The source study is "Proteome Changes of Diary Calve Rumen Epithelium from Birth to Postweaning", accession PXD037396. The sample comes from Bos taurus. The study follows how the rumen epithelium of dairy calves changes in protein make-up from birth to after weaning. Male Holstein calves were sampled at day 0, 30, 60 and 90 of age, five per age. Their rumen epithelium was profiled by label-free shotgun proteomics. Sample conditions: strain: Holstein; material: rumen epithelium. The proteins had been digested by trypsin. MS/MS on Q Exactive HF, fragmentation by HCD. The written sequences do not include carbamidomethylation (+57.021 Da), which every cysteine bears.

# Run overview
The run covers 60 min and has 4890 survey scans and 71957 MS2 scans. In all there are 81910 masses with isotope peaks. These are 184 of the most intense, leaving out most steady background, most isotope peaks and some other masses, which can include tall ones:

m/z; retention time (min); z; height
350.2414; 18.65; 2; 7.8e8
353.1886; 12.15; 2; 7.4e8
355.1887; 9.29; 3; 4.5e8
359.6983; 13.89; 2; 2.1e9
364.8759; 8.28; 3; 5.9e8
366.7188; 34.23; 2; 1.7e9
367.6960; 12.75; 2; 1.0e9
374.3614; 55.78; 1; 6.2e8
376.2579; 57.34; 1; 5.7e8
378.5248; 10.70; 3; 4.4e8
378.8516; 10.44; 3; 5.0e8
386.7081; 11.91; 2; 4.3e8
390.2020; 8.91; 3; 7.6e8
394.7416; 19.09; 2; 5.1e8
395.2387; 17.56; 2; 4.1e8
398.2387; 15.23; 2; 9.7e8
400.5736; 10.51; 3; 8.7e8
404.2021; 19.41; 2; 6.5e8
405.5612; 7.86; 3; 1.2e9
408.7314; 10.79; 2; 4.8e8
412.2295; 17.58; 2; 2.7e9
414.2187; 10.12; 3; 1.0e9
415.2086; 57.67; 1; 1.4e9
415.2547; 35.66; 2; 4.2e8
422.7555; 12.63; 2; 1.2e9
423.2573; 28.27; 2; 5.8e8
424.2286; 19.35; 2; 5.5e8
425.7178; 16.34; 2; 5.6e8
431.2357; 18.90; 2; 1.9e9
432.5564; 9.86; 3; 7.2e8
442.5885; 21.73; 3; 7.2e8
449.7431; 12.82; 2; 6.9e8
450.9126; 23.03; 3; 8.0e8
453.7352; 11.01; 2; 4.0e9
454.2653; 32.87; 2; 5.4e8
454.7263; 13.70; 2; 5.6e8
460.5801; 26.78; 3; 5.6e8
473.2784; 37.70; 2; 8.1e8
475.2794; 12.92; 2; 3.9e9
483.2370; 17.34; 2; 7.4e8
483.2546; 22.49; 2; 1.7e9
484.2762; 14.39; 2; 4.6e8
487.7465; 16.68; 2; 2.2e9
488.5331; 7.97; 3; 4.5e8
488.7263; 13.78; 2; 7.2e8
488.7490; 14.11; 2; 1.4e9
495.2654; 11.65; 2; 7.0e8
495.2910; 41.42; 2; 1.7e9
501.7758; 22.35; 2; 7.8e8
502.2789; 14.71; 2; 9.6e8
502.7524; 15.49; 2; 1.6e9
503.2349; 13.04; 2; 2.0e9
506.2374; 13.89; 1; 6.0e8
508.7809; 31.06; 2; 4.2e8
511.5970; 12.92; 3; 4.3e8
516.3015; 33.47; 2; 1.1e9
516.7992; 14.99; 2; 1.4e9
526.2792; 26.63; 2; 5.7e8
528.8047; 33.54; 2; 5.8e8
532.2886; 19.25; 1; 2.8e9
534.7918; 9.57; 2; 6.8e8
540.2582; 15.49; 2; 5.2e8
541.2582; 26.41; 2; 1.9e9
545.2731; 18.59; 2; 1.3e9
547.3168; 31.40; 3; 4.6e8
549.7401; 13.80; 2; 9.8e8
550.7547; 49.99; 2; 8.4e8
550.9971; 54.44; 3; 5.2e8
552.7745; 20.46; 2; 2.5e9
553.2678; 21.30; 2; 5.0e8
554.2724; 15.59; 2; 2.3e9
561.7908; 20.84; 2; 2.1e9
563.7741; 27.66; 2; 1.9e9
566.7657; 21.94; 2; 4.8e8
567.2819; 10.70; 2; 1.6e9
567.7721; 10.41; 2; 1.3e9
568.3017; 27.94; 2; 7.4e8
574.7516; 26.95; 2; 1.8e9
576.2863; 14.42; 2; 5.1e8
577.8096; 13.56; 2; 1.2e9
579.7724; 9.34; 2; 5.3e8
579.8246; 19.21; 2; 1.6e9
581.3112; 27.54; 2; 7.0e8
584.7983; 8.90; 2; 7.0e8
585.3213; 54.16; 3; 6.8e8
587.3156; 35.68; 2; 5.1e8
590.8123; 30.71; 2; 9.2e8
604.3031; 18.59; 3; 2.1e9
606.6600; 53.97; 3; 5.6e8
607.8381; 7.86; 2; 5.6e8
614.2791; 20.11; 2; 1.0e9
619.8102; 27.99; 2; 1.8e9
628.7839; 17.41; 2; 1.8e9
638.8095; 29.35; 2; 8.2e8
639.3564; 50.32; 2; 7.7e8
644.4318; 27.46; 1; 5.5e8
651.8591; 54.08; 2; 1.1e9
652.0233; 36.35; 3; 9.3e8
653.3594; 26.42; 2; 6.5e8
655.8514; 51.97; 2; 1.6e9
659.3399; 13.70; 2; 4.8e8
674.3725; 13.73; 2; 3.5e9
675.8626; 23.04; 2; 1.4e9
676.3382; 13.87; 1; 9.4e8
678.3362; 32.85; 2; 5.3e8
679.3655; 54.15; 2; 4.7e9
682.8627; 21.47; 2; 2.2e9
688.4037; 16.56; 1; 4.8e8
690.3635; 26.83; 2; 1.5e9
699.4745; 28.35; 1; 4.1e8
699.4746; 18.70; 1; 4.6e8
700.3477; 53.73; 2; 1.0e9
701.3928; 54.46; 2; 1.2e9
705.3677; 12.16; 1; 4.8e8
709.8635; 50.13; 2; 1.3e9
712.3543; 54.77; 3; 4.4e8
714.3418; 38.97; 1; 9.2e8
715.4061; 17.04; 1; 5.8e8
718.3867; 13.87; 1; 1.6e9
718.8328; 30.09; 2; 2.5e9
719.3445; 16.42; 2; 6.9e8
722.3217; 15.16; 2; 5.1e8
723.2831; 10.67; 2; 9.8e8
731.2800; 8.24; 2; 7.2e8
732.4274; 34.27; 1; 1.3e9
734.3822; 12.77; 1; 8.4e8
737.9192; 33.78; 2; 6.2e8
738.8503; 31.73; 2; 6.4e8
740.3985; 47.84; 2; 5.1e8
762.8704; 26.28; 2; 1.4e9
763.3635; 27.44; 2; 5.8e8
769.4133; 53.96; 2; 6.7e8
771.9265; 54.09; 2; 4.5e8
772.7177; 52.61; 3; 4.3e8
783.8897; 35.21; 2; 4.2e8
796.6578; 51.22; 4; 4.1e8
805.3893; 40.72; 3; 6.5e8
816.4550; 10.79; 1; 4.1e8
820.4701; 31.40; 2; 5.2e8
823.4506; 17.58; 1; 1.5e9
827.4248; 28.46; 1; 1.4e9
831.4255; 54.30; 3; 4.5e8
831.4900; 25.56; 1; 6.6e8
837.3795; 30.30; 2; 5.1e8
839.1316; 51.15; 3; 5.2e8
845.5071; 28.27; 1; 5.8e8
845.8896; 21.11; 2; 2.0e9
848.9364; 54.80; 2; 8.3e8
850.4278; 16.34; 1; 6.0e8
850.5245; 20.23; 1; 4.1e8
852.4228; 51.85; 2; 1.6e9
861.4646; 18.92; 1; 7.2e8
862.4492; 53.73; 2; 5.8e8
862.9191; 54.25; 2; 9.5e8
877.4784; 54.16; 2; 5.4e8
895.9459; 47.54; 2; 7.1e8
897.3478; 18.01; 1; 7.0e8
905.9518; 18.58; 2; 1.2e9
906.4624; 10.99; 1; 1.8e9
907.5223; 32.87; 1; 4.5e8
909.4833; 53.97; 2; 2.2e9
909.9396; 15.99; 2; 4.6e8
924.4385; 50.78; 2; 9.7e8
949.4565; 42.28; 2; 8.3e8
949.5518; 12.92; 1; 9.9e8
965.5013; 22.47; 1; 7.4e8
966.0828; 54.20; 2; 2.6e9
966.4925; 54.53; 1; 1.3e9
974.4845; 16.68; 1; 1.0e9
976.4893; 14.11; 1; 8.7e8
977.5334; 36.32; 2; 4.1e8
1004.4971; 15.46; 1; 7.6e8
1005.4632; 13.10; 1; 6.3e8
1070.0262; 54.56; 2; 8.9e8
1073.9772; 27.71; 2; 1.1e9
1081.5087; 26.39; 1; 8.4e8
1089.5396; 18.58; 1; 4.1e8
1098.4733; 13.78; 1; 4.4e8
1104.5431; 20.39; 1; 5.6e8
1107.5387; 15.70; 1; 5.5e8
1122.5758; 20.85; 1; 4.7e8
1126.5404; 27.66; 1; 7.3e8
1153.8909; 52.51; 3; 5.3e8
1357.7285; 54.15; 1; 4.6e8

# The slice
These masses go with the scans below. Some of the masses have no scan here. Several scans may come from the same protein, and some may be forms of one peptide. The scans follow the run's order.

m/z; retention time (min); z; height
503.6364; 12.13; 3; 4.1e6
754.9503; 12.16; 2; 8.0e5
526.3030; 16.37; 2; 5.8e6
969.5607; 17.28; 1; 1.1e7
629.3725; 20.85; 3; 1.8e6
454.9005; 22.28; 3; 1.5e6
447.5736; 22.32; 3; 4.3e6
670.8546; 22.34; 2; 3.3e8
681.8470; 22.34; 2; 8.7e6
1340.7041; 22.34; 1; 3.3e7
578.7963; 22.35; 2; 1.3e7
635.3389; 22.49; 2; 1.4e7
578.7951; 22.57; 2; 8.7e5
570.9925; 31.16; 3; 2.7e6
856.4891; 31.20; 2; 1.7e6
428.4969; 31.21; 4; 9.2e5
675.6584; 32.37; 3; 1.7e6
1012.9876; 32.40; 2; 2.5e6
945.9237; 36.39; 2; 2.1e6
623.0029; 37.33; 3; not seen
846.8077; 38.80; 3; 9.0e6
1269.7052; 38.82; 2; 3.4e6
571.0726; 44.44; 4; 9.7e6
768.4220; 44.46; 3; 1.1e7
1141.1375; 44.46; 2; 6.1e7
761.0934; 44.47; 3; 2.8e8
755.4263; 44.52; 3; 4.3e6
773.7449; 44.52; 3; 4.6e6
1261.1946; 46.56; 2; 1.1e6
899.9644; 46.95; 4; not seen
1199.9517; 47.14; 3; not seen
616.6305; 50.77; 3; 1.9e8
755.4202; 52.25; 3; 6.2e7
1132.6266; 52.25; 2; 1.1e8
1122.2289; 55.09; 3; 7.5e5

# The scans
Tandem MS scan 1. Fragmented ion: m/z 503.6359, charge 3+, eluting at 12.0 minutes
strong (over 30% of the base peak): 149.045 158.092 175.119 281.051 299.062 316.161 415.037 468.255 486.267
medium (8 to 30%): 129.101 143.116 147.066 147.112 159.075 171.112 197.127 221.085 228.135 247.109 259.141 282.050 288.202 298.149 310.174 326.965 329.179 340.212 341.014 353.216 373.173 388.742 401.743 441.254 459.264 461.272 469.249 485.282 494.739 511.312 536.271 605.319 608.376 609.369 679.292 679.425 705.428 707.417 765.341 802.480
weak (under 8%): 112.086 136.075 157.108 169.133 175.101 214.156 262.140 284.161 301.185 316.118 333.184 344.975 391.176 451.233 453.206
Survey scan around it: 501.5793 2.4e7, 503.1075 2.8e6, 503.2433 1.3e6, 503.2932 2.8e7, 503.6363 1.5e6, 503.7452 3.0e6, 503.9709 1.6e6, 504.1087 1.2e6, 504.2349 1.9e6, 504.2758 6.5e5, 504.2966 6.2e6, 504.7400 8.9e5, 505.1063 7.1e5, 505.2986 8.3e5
Explained peaks: Imm-R-17 (112.09); y1-18 (129.10); y1 (147.11); y7(2+) (353.22); y8(2+) (401.74); y6 (608.38); a6 (679.43); y7 (705.43); b6 (707.42); y8 (802.48)
Assignment: RPEKPVPPPPPVAK
Match confidence: 90%
From: CD2-associated protein (CD2AP, A0A3Q1N369)

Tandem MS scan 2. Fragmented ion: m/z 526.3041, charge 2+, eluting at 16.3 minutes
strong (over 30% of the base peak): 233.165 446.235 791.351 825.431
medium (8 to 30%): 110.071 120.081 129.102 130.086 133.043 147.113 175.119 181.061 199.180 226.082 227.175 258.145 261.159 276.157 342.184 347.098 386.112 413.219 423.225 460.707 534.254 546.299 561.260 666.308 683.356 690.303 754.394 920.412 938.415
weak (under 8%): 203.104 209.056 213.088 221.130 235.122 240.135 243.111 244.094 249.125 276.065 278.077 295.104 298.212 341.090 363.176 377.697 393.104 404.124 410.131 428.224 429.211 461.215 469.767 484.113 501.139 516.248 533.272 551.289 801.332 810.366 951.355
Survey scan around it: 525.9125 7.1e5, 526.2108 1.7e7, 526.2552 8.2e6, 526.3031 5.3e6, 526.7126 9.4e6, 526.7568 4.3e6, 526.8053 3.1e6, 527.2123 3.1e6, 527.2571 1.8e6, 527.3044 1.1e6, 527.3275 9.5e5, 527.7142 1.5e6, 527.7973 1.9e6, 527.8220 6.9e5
Explained peaks: Imm-H (110.07); y1 (175.12); a2 (199.18); b2 (227.18); b3 (298.21); y6(2+) (342.18); y7(2+) (377.70); y8(2+) (413.22); y9(2+) (469.77); y5 (546.30); y6 (683.36); y7 (754.39); y8 (825.43)
Assignment: LIAAHGNSLR
Match confidence: 99%
From: Phosphoglycerate mutase 1 (PGAM1, Q3SZ62) (or a close relative)

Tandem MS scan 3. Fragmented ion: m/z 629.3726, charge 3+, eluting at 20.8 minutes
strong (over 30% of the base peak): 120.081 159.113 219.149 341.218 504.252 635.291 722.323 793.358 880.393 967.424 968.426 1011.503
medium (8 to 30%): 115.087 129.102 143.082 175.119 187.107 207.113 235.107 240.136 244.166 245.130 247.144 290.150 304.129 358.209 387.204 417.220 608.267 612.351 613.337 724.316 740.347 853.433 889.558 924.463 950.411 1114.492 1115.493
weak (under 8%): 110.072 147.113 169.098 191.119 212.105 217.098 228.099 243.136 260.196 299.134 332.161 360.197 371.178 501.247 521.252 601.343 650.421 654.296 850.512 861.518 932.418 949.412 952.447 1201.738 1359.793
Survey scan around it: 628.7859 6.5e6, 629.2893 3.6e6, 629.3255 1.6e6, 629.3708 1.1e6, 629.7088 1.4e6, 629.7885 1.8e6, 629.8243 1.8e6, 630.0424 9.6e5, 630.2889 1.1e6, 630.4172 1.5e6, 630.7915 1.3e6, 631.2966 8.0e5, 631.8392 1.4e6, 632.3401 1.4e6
Explained peaks: y1-18 (129.10); y1 (147.11); a2 (159.11); b2-18 (169.10); b2 (187.11); y2 (244.17); y3 (341.22); y6 (650.42); y16(2+) (850.51); y9 (889.56); y12 (1201.74)
Assignment: SVLEQKPSKPAAPLVPPK
Match confidence: 90%
From: CD2-associated protein (CD2AP, A0A3Q1N369)
Likely co-fragmented peptide: AAFSSASMSGGAGR, charge 2, m/z 628.79; its peaks: b2 (143.08); y1 (175.12); b3 (290.15); y4 (360.20); y5 (417.22); y6 (504.25); y7 (635.29); y8 (722.32); y9 (793.36); y10 (880.39); y11 (967.42); y12 (1114.49)

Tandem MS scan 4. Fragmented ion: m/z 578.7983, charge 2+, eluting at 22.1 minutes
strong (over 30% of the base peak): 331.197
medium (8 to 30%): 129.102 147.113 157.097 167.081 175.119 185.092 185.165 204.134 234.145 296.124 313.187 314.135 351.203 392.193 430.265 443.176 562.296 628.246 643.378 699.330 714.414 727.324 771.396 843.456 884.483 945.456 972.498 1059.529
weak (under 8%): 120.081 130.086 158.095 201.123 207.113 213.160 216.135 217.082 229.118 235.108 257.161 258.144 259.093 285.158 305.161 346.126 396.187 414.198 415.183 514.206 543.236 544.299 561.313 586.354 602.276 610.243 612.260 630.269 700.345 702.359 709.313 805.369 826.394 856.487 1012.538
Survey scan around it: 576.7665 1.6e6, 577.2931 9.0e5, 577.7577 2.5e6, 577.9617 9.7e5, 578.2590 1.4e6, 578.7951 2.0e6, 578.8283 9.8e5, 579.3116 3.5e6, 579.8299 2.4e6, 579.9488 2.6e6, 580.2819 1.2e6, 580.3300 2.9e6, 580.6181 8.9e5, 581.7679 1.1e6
Explained peaks: y1-18 (129.10); y1-17 (130.09); y1 (147.11); a2 (157.10); b2-18 (167.08); b2 (185.09); y2-18 (216.14); internal SE (217.08); y2 (234.15); internal EE (259.09); internal AGGV (285.16); b3-18 (296.12); y3-18 (313.19); b3 (314.14); y3 (331.20); internal SEE (346.13); a4 (415.18); y4 (430.27); b4 (443.18); y6 (586.35); b7-18 (610.24); y7 (643.38); a8 (699.33); b8-18 (709.31); y8 (714.41); b8 (727.32); b9 (826.39); y9 (843.46); y10 (972.50); y11 (1059.53)
Assignment: PSEEAGGVVPSK
Match confidence: 99%
From: IVL protein (IVL, A6QNU2)

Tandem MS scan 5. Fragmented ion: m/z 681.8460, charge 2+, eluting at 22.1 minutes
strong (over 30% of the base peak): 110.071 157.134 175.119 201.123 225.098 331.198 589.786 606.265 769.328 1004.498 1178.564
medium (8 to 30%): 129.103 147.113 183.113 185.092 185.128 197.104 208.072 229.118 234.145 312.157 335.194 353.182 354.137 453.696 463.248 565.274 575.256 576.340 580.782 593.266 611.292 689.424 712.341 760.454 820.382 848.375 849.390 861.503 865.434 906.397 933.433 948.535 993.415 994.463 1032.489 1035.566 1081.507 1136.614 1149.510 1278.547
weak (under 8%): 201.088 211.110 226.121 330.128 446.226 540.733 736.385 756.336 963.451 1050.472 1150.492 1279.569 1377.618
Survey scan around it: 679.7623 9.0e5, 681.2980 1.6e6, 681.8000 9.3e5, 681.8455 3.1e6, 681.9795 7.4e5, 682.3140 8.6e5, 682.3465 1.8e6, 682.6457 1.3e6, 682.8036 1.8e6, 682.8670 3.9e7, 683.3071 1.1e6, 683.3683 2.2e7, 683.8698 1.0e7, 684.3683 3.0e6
Against scan 4, the neutral mass is about 206.10 Da heavier. The two peak together, so the shorter may have broken off the longer in the ion source. Shared peaks include scan 4's y1, y2 and y3. Shifted by that mass: scan 4's b8 to 933.43 (b10 here), b9 to 1032.49 (b11 here).
Explained peaks: y1-18 (129.10); y1 (147.11); a2 (157.13); b2 (185.13); y2 (234.15); y3 (331.20); y12-18(2+) (580.78); y12(2+) (589.79); y9 (865.43); b10 (933.43); y10 (994.46); a11 (1004.50); b11 (1032.49); y11 (1081.51); y12 (1178.56)
Assignment: ALPSEEAGGVVPSK and a sodium ion in place of a proton (+21.982 Da), position not fixed by the fragments
Match confidence: 90%
From: IVL protein (IVL, A6QNU2)

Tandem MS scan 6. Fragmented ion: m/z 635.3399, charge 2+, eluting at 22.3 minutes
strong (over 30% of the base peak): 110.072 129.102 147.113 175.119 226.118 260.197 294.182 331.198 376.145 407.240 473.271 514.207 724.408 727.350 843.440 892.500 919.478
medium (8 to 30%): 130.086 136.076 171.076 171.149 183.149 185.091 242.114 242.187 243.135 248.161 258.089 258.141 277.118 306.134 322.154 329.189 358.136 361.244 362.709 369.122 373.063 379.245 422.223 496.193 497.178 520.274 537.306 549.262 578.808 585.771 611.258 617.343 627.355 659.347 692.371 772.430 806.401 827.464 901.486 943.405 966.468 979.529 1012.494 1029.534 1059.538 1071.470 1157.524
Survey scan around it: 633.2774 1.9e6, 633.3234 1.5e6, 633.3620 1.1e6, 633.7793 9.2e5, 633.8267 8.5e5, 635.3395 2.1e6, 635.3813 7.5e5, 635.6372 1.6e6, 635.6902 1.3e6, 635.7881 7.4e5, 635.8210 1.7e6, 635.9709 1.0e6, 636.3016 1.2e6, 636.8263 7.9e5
Explained peaks: y1-18 (129.10); y1-17 (130.09); y1 (147.11); a2 (183.15); y3 (331.20); y11 (1059.54)
Assignment: LPSEEAGGVVPSK
Match confidence: 30%
From: IVL protein (IVL, A6QNU2), if the peptide is right

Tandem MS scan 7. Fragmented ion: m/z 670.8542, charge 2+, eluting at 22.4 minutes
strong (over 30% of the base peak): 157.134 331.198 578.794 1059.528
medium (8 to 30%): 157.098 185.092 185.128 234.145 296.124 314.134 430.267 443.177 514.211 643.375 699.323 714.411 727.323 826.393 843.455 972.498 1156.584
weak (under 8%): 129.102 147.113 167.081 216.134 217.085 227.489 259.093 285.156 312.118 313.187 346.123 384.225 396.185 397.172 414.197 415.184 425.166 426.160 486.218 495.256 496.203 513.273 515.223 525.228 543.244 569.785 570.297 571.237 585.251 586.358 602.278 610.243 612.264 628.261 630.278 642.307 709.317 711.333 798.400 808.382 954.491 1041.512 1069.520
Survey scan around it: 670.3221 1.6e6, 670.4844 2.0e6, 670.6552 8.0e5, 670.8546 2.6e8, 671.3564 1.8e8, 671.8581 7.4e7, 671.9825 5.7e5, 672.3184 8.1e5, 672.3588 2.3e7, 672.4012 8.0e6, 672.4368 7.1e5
Relative to scan 5, this peptide measures about 21.98 Da lighter. Recurring here: scan 5's b2, y1, y2 and y3. Moved by the same mass, divided by the ion's charge: scan 5's y9 to 843.46, y10 to 972.50, y11 to 1059.53, y12 to 1156.58, y12(2+) to 578.79.
Explained peaks: y1-18 (129.10); y1 (147.11); internal GV (157.10); a2 (157.13); internal PS-18 (167.08); internal PS (185.09); b2 (185.13); y2-18 (216.13); y2 (234.15); internal EE (259.09); internal AGGV (285.16); internal PSE-18 (296.12); y3-18 (313.19); internal PSE (314.13); y3 (331.20); internal SEE (346.12); y4 (430.27); internal PSEE (443.18); internal PSEEA (514.21); y12-18(2+) (569.79); internal PSEEAG (571.24); y12(2+) (578.79); y6 (586.36); y7 (643.38); y8 (714.41); y9 (843.46); y10-18 (954.49); y10 (972.50); y11-18 (1041.51); y11 (1059.53); y12 (1156.58)
Assignment: ALPSEEAGGVVPSK
Match confidence: 99%
From: IVL protein (IVL, A6QNU2)

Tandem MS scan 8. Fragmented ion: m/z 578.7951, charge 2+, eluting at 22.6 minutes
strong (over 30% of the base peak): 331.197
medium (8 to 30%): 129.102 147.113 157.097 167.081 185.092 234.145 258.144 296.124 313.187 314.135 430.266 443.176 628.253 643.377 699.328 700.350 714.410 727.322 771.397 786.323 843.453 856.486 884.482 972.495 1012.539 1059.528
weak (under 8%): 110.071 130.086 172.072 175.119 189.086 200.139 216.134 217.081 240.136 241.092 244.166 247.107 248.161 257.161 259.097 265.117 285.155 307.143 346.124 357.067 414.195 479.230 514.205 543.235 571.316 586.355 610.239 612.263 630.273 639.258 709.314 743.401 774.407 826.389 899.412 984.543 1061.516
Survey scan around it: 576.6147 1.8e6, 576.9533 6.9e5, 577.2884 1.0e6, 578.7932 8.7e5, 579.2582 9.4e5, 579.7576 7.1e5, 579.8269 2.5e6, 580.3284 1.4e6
The same precursor as scan 4 and at about the same time. The peaks in common include scan 4's y3, y4, y6, y7, y8, y9, y10 and y11.
Explained peaks: y1-18 (129.10); y1-17 (130.09); y1 (147.11); a2 (157.10); b2-18 (167.08); b2 (185.09); internal SE-28 (189.09); y2-18 (216.13); internal SE (217.08); y2 (234.15); internal AGGV (285.16); b3-18 (296.12); y3-18 (313.19); b3 (314.14); y3 (331.20); internal SEE (346.12); y4 (430.27); b4 (443.18); y6 (586.36); b7-18 (610.24); b7 (628.25); y7 (643.38); a8 (699.33); b8-18 (709.31); y8 (714.41); b8 (727.32); b9 (826.39); y9 (843.45); y10 (972.50); y11 (1059.53)
Assignment: PSEEAGGVVPSK
Match confidence: 99%
From: IVL protein (IVL, A6QNU2)

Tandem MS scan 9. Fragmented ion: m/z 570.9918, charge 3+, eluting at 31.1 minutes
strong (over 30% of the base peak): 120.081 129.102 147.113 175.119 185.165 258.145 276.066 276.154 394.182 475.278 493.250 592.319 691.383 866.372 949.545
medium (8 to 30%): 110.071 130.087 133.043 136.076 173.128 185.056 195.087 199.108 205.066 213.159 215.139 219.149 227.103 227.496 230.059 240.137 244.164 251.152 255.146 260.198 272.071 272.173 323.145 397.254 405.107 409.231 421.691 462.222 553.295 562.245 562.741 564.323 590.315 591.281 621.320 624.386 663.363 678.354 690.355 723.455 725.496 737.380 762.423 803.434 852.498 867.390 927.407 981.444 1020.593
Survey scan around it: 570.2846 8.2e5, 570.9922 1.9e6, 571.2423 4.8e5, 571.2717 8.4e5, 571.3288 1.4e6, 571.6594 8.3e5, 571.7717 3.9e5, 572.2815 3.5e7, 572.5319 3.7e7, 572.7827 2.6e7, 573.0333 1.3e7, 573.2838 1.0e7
Explained peaks: Imm-H (110.07); y1-18 (129.10); y1-17 (130.09); y1 (147.11); b2 (195.09); y2 (260.20); b3 (323.15); b4 (394.18); y3 (397.25); y8(2+) (475.28); b5 (493.25); internal PEVNL (553.30); a6 (564.32); b6 (592.32); y5 (624.39); internal PEVNLH (690.36); b7 (691.38); y6 (723.46); b8 (762.42); y7 (852.50); y8 (949.55); y9 (1020.59)
Assignment: GHQAVVVAPEVNLHIK
Match confidence: 99%
From: UDP-glucuronosyltransferase (UGT1A6, F6RHS8)

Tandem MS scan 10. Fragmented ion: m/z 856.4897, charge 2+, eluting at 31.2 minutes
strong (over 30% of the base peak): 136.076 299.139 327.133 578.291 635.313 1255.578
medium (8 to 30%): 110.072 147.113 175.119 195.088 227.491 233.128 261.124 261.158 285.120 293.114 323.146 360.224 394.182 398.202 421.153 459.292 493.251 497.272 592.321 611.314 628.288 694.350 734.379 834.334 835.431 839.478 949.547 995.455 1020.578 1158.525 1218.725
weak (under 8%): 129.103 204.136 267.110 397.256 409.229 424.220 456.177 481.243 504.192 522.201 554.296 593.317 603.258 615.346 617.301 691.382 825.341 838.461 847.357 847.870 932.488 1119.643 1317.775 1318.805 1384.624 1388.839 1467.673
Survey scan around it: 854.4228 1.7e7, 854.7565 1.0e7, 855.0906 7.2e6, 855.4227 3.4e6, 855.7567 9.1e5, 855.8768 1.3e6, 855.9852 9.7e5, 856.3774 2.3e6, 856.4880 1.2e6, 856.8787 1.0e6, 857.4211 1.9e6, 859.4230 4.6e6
Explained peaks: Imm-H (110.07); y1-18 (129.10); y1 (147.11); b2 (195.09); b3 (323.15); b4 (394.18); y3 (397.26); b5 (493.25); b6 (592.32); b7 (691.38); y8 (949.55); y9 (1020.58); y10 (1119.64); y11 (1218.73); y12 (1317.78); y13 (1388.84)
Assignment: GHQAVVVAPEVNLHIK selected as M+1
Match confidence: 99%
From: UDP-glucuronosyltransferase (UGT1A6, F6RHS8)

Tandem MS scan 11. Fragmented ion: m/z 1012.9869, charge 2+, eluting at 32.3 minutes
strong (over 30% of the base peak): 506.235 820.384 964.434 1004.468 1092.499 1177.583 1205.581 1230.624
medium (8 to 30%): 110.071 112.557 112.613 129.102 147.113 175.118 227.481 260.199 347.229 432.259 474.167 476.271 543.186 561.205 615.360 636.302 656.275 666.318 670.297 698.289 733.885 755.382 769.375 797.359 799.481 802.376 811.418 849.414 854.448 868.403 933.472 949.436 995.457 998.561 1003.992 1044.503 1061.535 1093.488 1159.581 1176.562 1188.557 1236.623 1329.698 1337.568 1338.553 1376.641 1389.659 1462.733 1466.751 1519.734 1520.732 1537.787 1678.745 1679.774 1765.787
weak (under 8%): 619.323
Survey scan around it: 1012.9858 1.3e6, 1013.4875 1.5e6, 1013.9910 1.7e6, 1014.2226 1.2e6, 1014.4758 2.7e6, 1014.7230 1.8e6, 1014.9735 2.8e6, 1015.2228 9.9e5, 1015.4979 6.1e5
Explained peaks: y1-18 (129.10); y1 (147.11); y2 (260.20); y3 (347.23); internal PSCE (474.17); y4 (476.27); b4 (506.24); b5 (619.32); y5 (636.30); y7-18 (802.38); y7 (820.38); b7 (849.41); y8 (933.47); b8 (964.43); p-18(2+) (1003.99); p-17(2+) (1004.47); y9-17 (1044.50); y9 (1061.54); b9 (1092.50); y10 (1176.56); a10 (1177.58); b10-17 (1188.56); b10 (1205.58); b12 (1389.66); y13 (1519.73); y13+i (1520.73); b14 (1678.75); b15 (1765.79)
Assignment: RYADLTEDQLPSCESLK
Match confidence: 99%
From: Phosphoglycerate mutase 1 (PGAM1, Q3SZ62)

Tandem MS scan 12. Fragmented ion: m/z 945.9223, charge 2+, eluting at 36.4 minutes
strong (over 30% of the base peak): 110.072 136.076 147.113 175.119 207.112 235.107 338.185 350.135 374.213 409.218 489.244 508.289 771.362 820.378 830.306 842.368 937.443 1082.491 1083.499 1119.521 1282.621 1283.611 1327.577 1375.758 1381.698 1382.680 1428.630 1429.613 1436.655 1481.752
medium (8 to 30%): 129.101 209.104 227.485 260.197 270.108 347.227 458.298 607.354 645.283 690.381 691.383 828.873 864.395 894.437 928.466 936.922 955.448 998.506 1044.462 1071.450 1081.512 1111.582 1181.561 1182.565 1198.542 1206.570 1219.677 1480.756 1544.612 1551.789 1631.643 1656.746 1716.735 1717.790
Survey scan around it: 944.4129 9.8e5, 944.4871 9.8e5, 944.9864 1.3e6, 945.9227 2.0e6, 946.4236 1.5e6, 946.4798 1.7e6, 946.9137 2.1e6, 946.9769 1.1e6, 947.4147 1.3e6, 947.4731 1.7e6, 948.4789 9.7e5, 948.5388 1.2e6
Relative to scan 11, the neutral mass is about 134.13 Da lighter. Recurring here: that scan's y1, y2 and y3. Shifted by that mass: scan 11's b14 to 1544.61 (b13 here), b15 to 1631.64 (b14 here).
Explained peaks: y1-18 (129.10); Imm-Y (136.08); y1 (147.11); a2 (207.11); b2 (235.11); y2 (260.20); y3 (347.23); b3 (350.14); y13(2+) (771.36); y14(2+) (828.87); y7 (842.37); y15(2+) (864.40); p-18(2+) (936.92); y8-18 (937.44); y8 (955.45); y9 (1083.50); y10 (1198.54); y11 (1327.58); y12 (1428.63); b13 (1544.61); b14 (1631.64); y14 (1656.75)
Assignment: YADLTEDQLPSCESLK + a sodium ion in place of a proton (+21.982 Da) (site open)
Match confidence: 90%
From: Phosphoglycerate mutase 1 (PGAM1, Q3SZ62)

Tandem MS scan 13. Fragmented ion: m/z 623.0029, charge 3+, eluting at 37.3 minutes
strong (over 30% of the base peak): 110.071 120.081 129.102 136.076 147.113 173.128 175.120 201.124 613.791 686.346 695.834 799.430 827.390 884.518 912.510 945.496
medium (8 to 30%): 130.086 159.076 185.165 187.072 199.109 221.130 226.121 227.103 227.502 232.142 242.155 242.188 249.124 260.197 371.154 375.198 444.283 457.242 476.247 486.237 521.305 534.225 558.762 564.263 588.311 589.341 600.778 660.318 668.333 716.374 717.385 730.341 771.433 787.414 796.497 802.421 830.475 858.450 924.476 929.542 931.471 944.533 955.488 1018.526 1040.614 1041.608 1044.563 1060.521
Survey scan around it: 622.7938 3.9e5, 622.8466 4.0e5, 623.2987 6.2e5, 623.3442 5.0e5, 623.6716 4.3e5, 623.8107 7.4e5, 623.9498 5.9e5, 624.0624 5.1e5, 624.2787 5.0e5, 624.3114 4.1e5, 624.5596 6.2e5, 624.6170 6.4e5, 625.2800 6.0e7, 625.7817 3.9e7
Explained peaks: Imm-F (120.08); y1-18 (129.10); y1-17 (130.09); Imm-Y (136.08); y1 (147.11); internal PSGE (371.15); y3 (457.24); b6-18 (668.33); b6 (686.35); y6 (730.34); a7 (771.43); b14(2+) (787.41); b7 (799.43); y7 (827.39); a8 (884.52); b8 (912.51); y8 (955.49); b9 (1040.61); b9+i (1041.61)
Assignment: RAEELSLLKPSGEYFK
Match confidence: 99%
From: FERM domain containing kindlin 1 (FERMT1, A0A3Q1MW48)
Likely co-fragmented peptide: SLVDLQLTNNK, charge 2, m/z 622.84; its peaks: b2 (201.12); y3 (375.20); y4 (476.25); y6 (717.39); y7 (830.48); y8 (945.50); y9 (1044.56)

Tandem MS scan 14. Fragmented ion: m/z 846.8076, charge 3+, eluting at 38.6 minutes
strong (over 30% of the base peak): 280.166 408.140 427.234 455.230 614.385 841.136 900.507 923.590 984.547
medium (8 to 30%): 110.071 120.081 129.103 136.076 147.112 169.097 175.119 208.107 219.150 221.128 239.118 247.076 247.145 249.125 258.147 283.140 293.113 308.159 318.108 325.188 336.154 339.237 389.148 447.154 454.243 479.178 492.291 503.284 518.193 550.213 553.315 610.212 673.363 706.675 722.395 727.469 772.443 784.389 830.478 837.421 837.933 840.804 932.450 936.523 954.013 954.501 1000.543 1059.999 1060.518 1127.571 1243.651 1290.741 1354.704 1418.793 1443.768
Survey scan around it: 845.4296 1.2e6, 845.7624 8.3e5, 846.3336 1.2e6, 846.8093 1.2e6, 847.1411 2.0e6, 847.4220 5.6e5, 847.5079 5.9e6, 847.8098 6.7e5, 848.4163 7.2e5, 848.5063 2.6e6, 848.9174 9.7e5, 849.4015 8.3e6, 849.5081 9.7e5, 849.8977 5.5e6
Explained peaks: Imm-H (110.07); Imm-F (120.08); y1-18 (129.10); y1 (147.11); internal PA (169.10); b2-18 (208.11); internal VF-28 (219.15); internal VF (247.15); y2-18 (258.15); internal PGQ (283.14); b3-17 (308.16); b3 (325.19); internal PLK (339.24); b4-18 (454.24); b4-17 (455.23); b5-18 (553.32); y5 (614.39); b7-17 (722.40); y6 (727.47); p-18(3+) (840.80); p-17(3+) (841.14); y16(2+) (900.51); y8 (923.59); b18-18(2+) (954.01); b18-17(2+) (954.50); y18(2+) (984.55); y11 (1290.74); y12 (1418.79)
Assignment: QPVFVPAPGQVQETHPVLPLKEK
Match confidence: 90%
From: IVL protein (IVL, A6QNU2)

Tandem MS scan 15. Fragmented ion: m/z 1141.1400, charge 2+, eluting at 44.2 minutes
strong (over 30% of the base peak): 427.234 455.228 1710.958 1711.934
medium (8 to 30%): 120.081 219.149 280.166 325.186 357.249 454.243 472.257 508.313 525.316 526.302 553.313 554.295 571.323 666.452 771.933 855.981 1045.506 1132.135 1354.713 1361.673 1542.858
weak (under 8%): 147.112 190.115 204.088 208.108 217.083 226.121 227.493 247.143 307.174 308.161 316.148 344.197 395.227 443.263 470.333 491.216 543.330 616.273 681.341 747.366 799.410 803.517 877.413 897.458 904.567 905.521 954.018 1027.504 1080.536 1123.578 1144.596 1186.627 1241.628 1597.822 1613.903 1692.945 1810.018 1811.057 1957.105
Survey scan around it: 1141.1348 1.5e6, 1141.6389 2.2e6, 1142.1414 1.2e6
Relative to scan 14, this peptide measures about 257.14 Da lighter. The peaks in common include that scan's b3 and y1. Shifted by that mass, divided by the ion's charge: scan 14's y5 to 357.25 (y3 here), y6 to 470.33 (y4 here), y8 to 666.45 (y6 here), y16(2+) to 771.93 (y14(2+) here), y18(2+) to 855.98 (y16(2+) here).
Explained peaks: Imm-F (120.08); y1 (147.11); b2-18 (208.11); internal VF-28 (219.15); b2 (226.12); internal VF (247.14); b3-18 (307.17); b3-17 (308.16); b3 (325.19); internal PVF (344.20); y3 (357.25); internal PVFV (443.26); b4-18 (454.24); b4-17 (455.23); y4 (470.33); b4 (472.26); a5 (543.33); b5-18 (553.31); b5-17 (554.30); b5 (571.32); y6 (666.45); y14(2+) (771.93); b15-18(2+) (799.41); y7 (803.52); y16(2+) (855.98); b17-18(2+) (897.46); y8 (904.57); y17(2+) (905.52); b18-18(2+) (954.02); p-18(2+) (1132.14); y14 (1542.86); b15-18 (1597.82); y15 (1613.90); y16-18 (1692.95); y16 (1710.96); y17 (1810.02); y18 (1957.11)
Assignment: QPVFVPAPGQVQETHPVLPLK
Match confidence: 99%
From: IVL protein (IVL, A6QNU2)

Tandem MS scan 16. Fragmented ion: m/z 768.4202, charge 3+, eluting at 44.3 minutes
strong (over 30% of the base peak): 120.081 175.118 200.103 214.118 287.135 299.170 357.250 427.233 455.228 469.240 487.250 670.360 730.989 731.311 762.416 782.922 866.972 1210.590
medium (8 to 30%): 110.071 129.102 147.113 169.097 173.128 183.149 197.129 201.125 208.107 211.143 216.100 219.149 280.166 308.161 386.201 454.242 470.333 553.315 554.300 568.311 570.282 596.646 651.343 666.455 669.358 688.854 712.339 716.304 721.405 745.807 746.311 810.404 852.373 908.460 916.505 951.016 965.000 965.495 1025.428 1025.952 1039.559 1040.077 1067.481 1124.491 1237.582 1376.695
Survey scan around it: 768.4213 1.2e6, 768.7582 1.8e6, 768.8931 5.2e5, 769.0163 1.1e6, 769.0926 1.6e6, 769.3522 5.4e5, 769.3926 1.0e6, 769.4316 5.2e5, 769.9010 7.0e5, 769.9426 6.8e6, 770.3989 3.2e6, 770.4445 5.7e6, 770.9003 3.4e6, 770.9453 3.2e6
Explained peaks: Imm-H (110.07); Imm-F (120.08); y1-18 (129.10); y1 (147.11); internal PA (169.10); internal LP-28 (183.15); internal PV (197.13); b2-18 (208.11); internal LP (211.14); b3-17 (308.16); y3 (357.25); b4-18 (454.24); b4-17 (455.23); y4 (470.33); b5-18 (553.32); b5-17 (554.30); y6 (666.46); b7-18 (721.41); p-18(3+) (762.42); y14(2+) (782.92); b15-18(2+) (810.40); y16(2+) (866.97); b17-18(2+) (908.46); y17(2+) (916.51); b18-18(2+) (965.00); b18-17(2+) (965.50)
Assignment: QPVFVPAPGQVQETHPVLPLK + a sodium ion in place of a proton (+21.982 Da) (site open)
Match confidence: 40%
From: IVL protein (IVL, A6QNU2), if the peptide is right

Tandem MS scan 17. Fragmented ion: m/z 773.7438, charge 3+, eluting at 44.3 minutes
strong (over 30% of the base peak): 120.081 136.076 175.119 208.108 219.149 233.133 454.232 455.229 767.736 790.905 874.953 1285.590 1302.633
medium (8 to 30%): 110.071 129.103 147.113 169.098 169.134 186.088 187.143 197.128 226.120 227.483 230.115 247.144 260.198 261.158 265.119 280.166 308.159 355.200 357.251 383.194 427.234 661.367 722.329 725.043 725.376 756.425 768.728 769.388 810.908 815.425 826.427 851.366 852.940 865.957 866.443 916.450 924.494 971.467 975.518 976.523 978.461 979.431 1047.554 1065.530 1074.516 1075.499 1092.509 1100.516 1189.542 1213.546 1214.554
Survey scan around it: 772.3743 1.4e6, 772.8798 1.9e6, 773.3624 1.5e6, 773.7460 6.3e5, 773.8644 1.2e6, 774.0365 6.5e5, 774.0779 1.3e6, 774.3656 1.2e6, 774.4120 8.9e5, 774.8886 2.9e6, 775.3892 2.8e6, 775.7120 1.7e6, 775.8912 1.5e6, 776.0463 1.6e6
Explained peaks: Imm-H (110.07); Imm-F (120.08); y1-18 (129.10); y1 (147.11); b2-18 (208.11); b2 (226.12); y2 (260.20); b3-17 (308.16); y3 (357.25); b4-17 (455.23); p-18(3+) (767.74); y14(2+) (790.91); y15(2+) (826.43); y16-18(2+) (865.96); y16-17(2+) (866.44); y16(2+) (874.95); b17-18(2+) (916.45); y17(2+) (924.49); y19(2+) (1047.55)
Assignment: QPVFVPAPGQVQETHPVLPLK + a calcium ion in place of two protons (+37.947 Da) (site open)
Match confidence: 40%
From: IVL protein (IVL, A6QNU2), if the peptide is right

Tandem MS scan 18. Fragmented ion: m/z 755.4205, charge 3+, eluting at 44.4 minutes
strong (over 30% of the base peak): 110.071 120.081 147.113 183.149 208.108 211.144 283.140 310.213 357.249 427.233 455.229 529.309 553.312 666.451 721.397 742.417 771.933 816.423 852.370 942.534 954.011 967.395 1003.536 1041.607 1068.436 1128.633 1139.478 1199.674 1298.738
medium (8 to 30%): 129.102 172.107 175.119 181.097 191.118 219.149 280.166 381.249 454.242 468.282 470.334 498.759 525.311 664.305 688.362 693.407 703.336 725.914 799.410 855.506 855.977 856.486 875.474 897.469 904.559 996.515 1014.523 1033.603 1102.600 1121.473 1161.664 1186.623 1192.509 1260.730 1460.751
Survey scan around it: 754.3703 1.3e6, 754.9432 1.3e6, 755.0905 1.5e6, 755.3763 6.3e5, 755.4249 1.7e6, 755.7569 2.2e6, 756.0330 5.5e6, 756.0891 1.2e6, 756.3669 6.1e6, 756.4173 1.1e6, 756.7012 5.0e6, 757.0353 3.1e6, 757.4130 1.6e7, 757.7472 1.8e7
Against scan 15, this peptide measures about 17.03 Da lighter. The peaks in common include that scan's y1, y3, y4, y6, y8, y14(2+) and y16(2+). Moved by the same mass: that scan's b4 to 455.23.
Explained peaks: Imm-H (110.07); Imm-F (120.08); y1-18 (129.10); y1 (147.11); a2 (181.10); a3 (280.17); internal PGQ (283.14); internal PVL (310.21); y3 (357.25); a4 (427.23); b4 (455.23); y4 (470.33); y6 (666.45); y14(2+) (771.93); y16(2+) (855.98); y16(2+)+i (856.49); y8 (904.56); y9 (1033.60); y10 (1161.66); y11 (1260.73)
Assignment: (pyro)-QPVFVPAPGQVQETHPVLPLK
Match confidence: 99%
From: IVL protein (IVL, A6QNU2)

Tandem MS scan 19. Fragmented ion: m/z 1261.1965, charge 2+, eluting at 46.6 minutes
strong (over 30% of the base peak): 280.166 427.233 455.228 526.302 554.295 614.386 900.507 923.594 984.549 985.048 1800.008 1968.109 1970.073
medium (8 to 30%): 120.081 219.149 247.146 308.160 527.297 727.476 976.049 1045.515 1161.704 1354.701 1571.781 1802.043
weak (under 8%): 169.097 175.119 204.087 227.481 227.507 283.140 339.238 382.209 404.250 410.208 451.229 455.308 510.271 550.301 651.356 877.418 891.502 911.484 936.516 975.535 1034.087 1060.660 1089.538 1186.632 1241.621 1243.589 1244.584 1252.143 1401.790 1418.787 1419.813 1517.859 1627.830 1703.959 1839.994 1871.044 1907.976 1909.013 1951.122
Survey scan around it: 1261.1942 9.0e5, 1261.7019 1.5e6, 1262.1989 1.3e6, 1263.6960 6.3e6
Compared with scan 14, the neutral mass is about 17.02 Da lighter. Recurring here: scan 14's y5, y6, y8, y12, y16(2+) and y18(2+). Shifted by that mass: scan 14's b3 to 308.16.
Explained peaks: Imm-F (120.08); internal PA (169.10); internal VF-28 (219.15); internal VF (247.15); a3 (280.17); internal PGQ (283.14); b3 (308.16); internal PLK (339.24); internal PGQV (382.21); y3 (404.25); a4 (427.23); internal PAPGQ (451.23); b4 (455.23); internal PGQVQ (510.27); a5 (526.30); internal PAPGQV (550.30); b5 (554.30); y5 (614.39); b6 (651.36); y6 (727.48); y16-18(2+) (891.50); y16(2+) (900.51); y8 (923.59); y18-18(2+) (975.54); y18-17(2+) (976.05); y18(2+) (984.55); y18(2+)+i (985.05); y19(2+) (1034.09); y9 (1060.66); y10 (1161.70); y12-17 (1401.79); y12 (1418.79); y13 (1517.86); y16 (1800.01); y17 (1871.04); b18 (1907.98); y18 (1968.11)
Assignment: (pyro)-QPVFVPAPGQVQETHPVLPLKEK
Match confidence: 99%
From: IVL protein (IVL, A6QNU2)

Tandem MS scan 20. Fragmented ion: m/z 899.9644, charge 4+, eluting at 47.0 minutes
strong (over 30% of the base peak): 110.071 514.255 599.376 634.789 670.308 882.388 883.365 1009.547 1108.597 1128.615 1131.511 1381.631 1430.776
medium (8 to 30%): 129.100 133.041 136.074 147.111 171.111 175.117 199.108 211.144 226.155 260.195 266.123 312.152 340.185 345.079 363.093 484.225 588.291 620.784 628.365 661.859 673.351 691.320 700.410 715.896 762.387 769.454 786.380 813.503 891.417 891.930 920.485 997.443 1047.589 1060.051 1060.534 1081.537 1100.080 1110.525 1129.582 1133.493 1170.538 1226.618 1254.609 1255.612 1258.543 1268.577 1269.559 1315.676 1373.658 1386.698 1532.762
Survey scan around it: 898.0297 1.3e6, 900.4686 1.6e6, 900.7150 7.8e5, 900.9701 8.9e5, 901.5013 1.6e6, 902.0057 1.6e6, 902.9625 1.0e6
Explained peaks: Imm-H (110.07); y1-18 (129.10); Imm-C(cam) (133.04); Imm-Y (136.07); y1 (147.11); internal PT-28 (171.11); internal PT (199.11); internal LP (211.14); internal PK (226.16); y2 (260.20); internal PLE (340.19); b3-18 (345.08); b3 (363.09); internal PSSTSK (588.29); y5 (599.38); b11(2+) (634.79); y19(3+) (673.35); b12(2+) (691.32); y6 (700.41); y13(2+) (715.90); y7 (813.50); y26(3+) (920.49); y19(2+) (1009.55); y9 (1047.59); y20(2+) (1060.05); y21-17(2+) (1100.08); y21(2+) (1108.60); b10 (1131.51); b11 (1268.58); b12 (1381.63); y13 (1430.78)
Assignment: DSCYSPKPPVHLPTPSSTSKPNTASFLTPLEIK
Match confidence: 90%
From: CD2-associated protein (CD2AP, A0A3Q1N369)

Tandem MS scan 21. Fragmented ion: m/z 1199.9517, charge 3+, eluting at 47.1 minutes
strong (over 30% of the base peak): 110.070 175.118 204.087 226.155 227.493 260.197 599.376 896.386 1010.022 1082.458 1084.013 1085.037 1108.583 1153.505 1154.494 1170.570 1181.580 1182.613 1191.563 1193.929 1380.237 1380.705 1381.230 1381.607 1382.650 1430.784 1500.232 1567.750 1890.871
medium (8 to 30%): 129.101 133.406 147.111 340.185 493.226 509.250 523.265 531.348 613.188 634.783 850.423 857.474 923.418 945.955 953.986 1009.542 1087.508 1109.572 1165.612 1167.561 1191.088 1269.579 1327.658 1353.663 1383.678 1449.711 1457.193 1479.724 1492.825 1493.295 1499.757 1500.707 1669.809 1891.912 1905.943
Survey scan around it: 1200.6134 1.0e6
Explained peaks: Imm-H (110.07); y1-18 (129.10); y1 (147.11); y2 (260.20); internal PLE (340.19); y5 (599.38); b5 (613.19); b11(2+) (634.78); y19(2+) (1009.54); b20(2+) (1084.01); y21(2+) (1108.58); p-17(3+) (1193.93); y26(2+) (1380.24); b26-18(2+) (1383.68); y13 (1430.78); y28(2+) (1492.83); b28(2+) (1499.76)
Assignment: DSCYSPKPPVHLPTPSSTSKPNTASFLTPLEIK selected as M+1
Match confidence: 90%
From: CD2-associated protein (CD2AP, A0A3Q1N369)

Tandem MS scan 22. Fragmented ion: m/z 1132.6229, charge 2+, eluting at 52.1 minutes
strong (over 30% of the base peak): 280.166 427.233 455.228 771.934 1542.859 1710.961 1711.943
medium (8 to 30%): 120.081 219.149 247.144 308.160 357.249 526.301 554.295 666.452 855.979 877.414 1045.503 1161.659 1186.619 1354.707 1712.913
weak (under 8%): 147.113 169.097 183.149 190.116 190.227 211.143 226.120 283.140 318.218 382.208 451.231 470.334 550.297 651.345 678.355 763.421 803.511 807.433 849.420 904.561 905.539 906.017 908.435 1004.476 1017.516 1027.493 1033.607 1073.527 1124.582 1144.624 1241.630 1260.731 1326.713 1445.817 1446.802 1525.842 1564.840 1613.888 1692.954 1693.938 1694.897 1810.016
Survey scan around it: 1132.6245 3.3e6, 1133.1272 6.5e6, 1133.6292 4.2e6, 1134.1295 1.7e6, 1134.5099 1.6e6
Same neutral mass as scan 18, at another charge, but 8 min later. Recurring here: that scan's y4, y6, y8, y9, y10, y11, y14(2+) and y16(2+).
Explained peaks: Imm-F (120.08); y1 (147.11); internal PA (169.10); internal LP-28 (183.15); internal LP (211.14); internal VF-28 (219.15); internal APG (226.12); internal VF (247.14); a3 (280.17); internal PGQ (283.14); b3 (308.16); y3 (357.25); internal PGQV (382.21); a4 (427.23); internal PAPGQ (451.23); b4 (455.23); y4 (470.33); a5 (526.30); internal PAPGQV (550.30); b5 (554.30); b6 (651.35); y6 (666.45); y14-17(2+) (763.42); y14(2+) (771.93); y7 (803.51); y16(2+) (855.98); y8 (904.56); y9 (1033.61); y10-17 (1144.62); y10 (1161.66); y11 (1260.73); y13 (1445.82); y14-17 (1525.84); y14 (1542.86); y15 (1613.89); y16-18 (1692.95); y16-17 (1693.94); y16 (1710.96); y17 (1810.02)
Assignment: (pyro)-QPVFVPAPGQVQETHPVLPLK
Match confidence: 99%
From: IVL protein (IVL, A6QNU2)

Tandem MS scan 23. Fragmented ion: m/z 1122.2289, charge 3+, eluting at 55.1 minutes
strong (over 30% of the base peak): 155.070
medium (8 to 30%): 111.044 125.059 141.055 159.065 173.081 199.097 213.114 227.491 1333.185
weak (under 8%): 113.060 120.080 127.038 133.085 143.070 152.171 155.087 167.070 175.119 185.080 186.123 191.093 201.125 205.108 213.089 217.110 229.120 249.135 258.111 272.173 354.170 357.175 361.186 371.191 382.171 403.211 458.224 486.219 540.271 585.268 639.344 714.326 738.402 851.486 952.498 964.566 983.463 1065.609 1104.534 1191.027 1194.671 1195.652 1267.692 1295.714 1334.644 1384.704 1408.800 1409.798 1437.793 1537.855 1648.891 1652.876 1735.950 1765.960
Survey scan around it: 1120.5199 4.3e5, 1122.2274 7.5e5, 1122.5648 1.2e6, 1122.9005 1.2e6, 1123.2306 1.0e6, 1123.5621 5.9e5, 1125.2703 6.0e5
Explained peaks: y1 (175.12); a2 (201.13); b2 (229.12); y2 (272.17); b3 (357.18); internal QEL (371.19); y3 (403.21); a4 (458.22); b4 (486.22); y4 (540.27); internal PDMLQ (585.27); y5 (639.34); y6 (738.40); y7 (851.49); y8 (964.57); y9 (1065.61); y10 (1194.67); y11 (1295.71); y22(2+) (1333.19); y12 (1408.80); y12+i (1409.80); y13 (1537.86); y14 (1652.88); y15 (1765.96)
Assignment: VEQELTPDMLQEWLDELTETLLVVHMPR
Match confidence: 99%
From: Antithrombin-III (SERPINC1, P41361)

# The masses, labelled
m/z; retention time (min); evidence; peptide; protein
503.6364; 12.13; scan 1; RPEKPVPPPPPVAK; CD2AP
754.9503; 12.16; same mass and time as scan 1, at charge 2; RPEKPVPPPPPVAK; CD2AP
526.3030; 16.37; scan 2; LIAAHGNSLR; PGAM1 (or a close relative)
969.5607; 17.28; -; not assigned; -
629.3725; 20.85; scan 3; SVLEQKPSKPAAPLVPPK; CD2AP
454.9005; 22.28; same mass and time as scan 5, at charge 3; ALPSEEAGGVVPSK, carrying a sodium ion in place of a proton (+21.982 Da) at an undetermined site; IVL
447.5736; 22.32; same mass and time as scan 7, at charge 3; ALPSEEAGGVVPSK; IVL
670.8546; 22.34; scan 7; ALPSEEAGGVVPSK; IVL
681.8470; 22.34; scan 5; ALPSEEAGGVVPSK with a sodium ion in place of a proton (+21.982 Da) (unlocalised); IVL
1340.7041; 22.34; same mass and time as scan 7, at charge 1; ALPSEEAGGVVPSK; IVL
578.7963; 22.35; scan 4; PSEEAGGVVPSK; IVL
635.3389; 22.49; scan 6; LPSEEAGGVVPSK (only a guess); IVL, if the peptide is right
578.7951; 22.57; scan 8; PSEEAGGVVPSK; IVL
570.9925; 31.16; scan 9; GHQAVVVAPEVNLHIK; UGT1A6
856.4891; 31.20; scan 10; GHQAVVVAPEVNLHIK selected as M+1; UGT1A6
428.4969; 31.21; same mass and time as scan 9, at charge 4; GHQAVVVAPEVNLHIK; UGT1A6
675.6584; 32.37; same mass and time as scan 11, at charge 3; RYADLTEDQLPSCESLK; PGAM1
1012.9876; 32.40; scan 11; RYADLTEDQLPSCESLK; PGAM1
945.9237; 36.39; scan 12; YADLTEDQLPSCESLK, carrying a sodium ion in place of a proton (+21.982 Da) at an undetermined site; PGAM1
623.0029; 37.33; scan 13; RAEELSLLKPSGEYFK; FERMT1
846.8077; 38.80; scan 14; QPVFVPAPGQVQETHPVLPLKEK; IVL
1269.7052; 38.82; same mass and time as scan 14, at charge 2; QPVFVPAPGQVQETHPVLPLKEK; IVL
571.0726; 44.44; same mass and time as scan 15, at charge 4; QPVFVPAPGQVQETHPVLPLK; IVL
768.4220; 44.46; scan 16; QPVFVPAPGQVQETHPVLPLK + a sodium ion in place of a proton (+21.982 Da) (site open) (only a guess); IVL, if the peptide is right
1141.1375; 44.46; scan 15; QPVFVPAPGQVQETHPVLPLK; IVL
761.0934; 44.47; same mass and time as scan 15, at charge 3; QPVFVPAPGQVQETHPVLPLK; IVL
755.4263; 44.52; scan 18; (pyro)-QPVFVPAPGQVQETHPVLPLK; IVL
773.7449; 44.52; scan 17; QPVFVPAPGQVQETHPVLPLK with a calcium ion in place of two protons (+37.947 Da); the site is not settled (only a guess); IVL, if the peptide is right
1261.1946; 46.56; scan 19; (pyro)-QPVFVPAPGQVQETHPVLPLKEK; IVL
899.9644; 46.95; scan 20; DSCYSPKPPVHLPTPSSTSKPNTASFLTPLEIK; CD2AP
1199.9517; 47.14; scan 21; DSCYSPKPPVHLPTPSSTSKPNTASFLTPLEIK selected as M+1; CD2AP
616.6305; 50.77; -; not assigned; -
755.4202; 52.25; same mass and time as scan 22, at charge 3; (pyro)-QPVFVPAPGQVQETHPVLPLK; IVL
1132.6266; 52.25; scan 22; (pyro)-QPVFVPAPGQVQETHPVLPLK; IVL
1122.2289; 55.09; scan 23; VEQELTPDMLQEWLDELTETLLVVHMPR; SERPINC1

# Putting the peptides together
- Scans 1, 3, 20 and 21: 3 peptides of CD2-associated protein (CD2AP, A0A3Q1N369). These scans cover residues 376-393, 414-427 and 540-572 of its 637 residues.
- Scans 2, 11 and 12: 3 peptides of Phosphoglycerate mutase 1 (PGAM1, Q3SZ62). These scans cover residues 141-157 and 182-191 of its 254 residues. 1 of the peptides could also come from a close relative.
- Scans 4, 5, 7, 8, 14, 15, 18, 19 and 22: 4 peptides of IVL protein (IVL, A6QNU2). These scans cover residues 384-420 of its 422 residues. Scans 6, 16 and 17 may belong here too.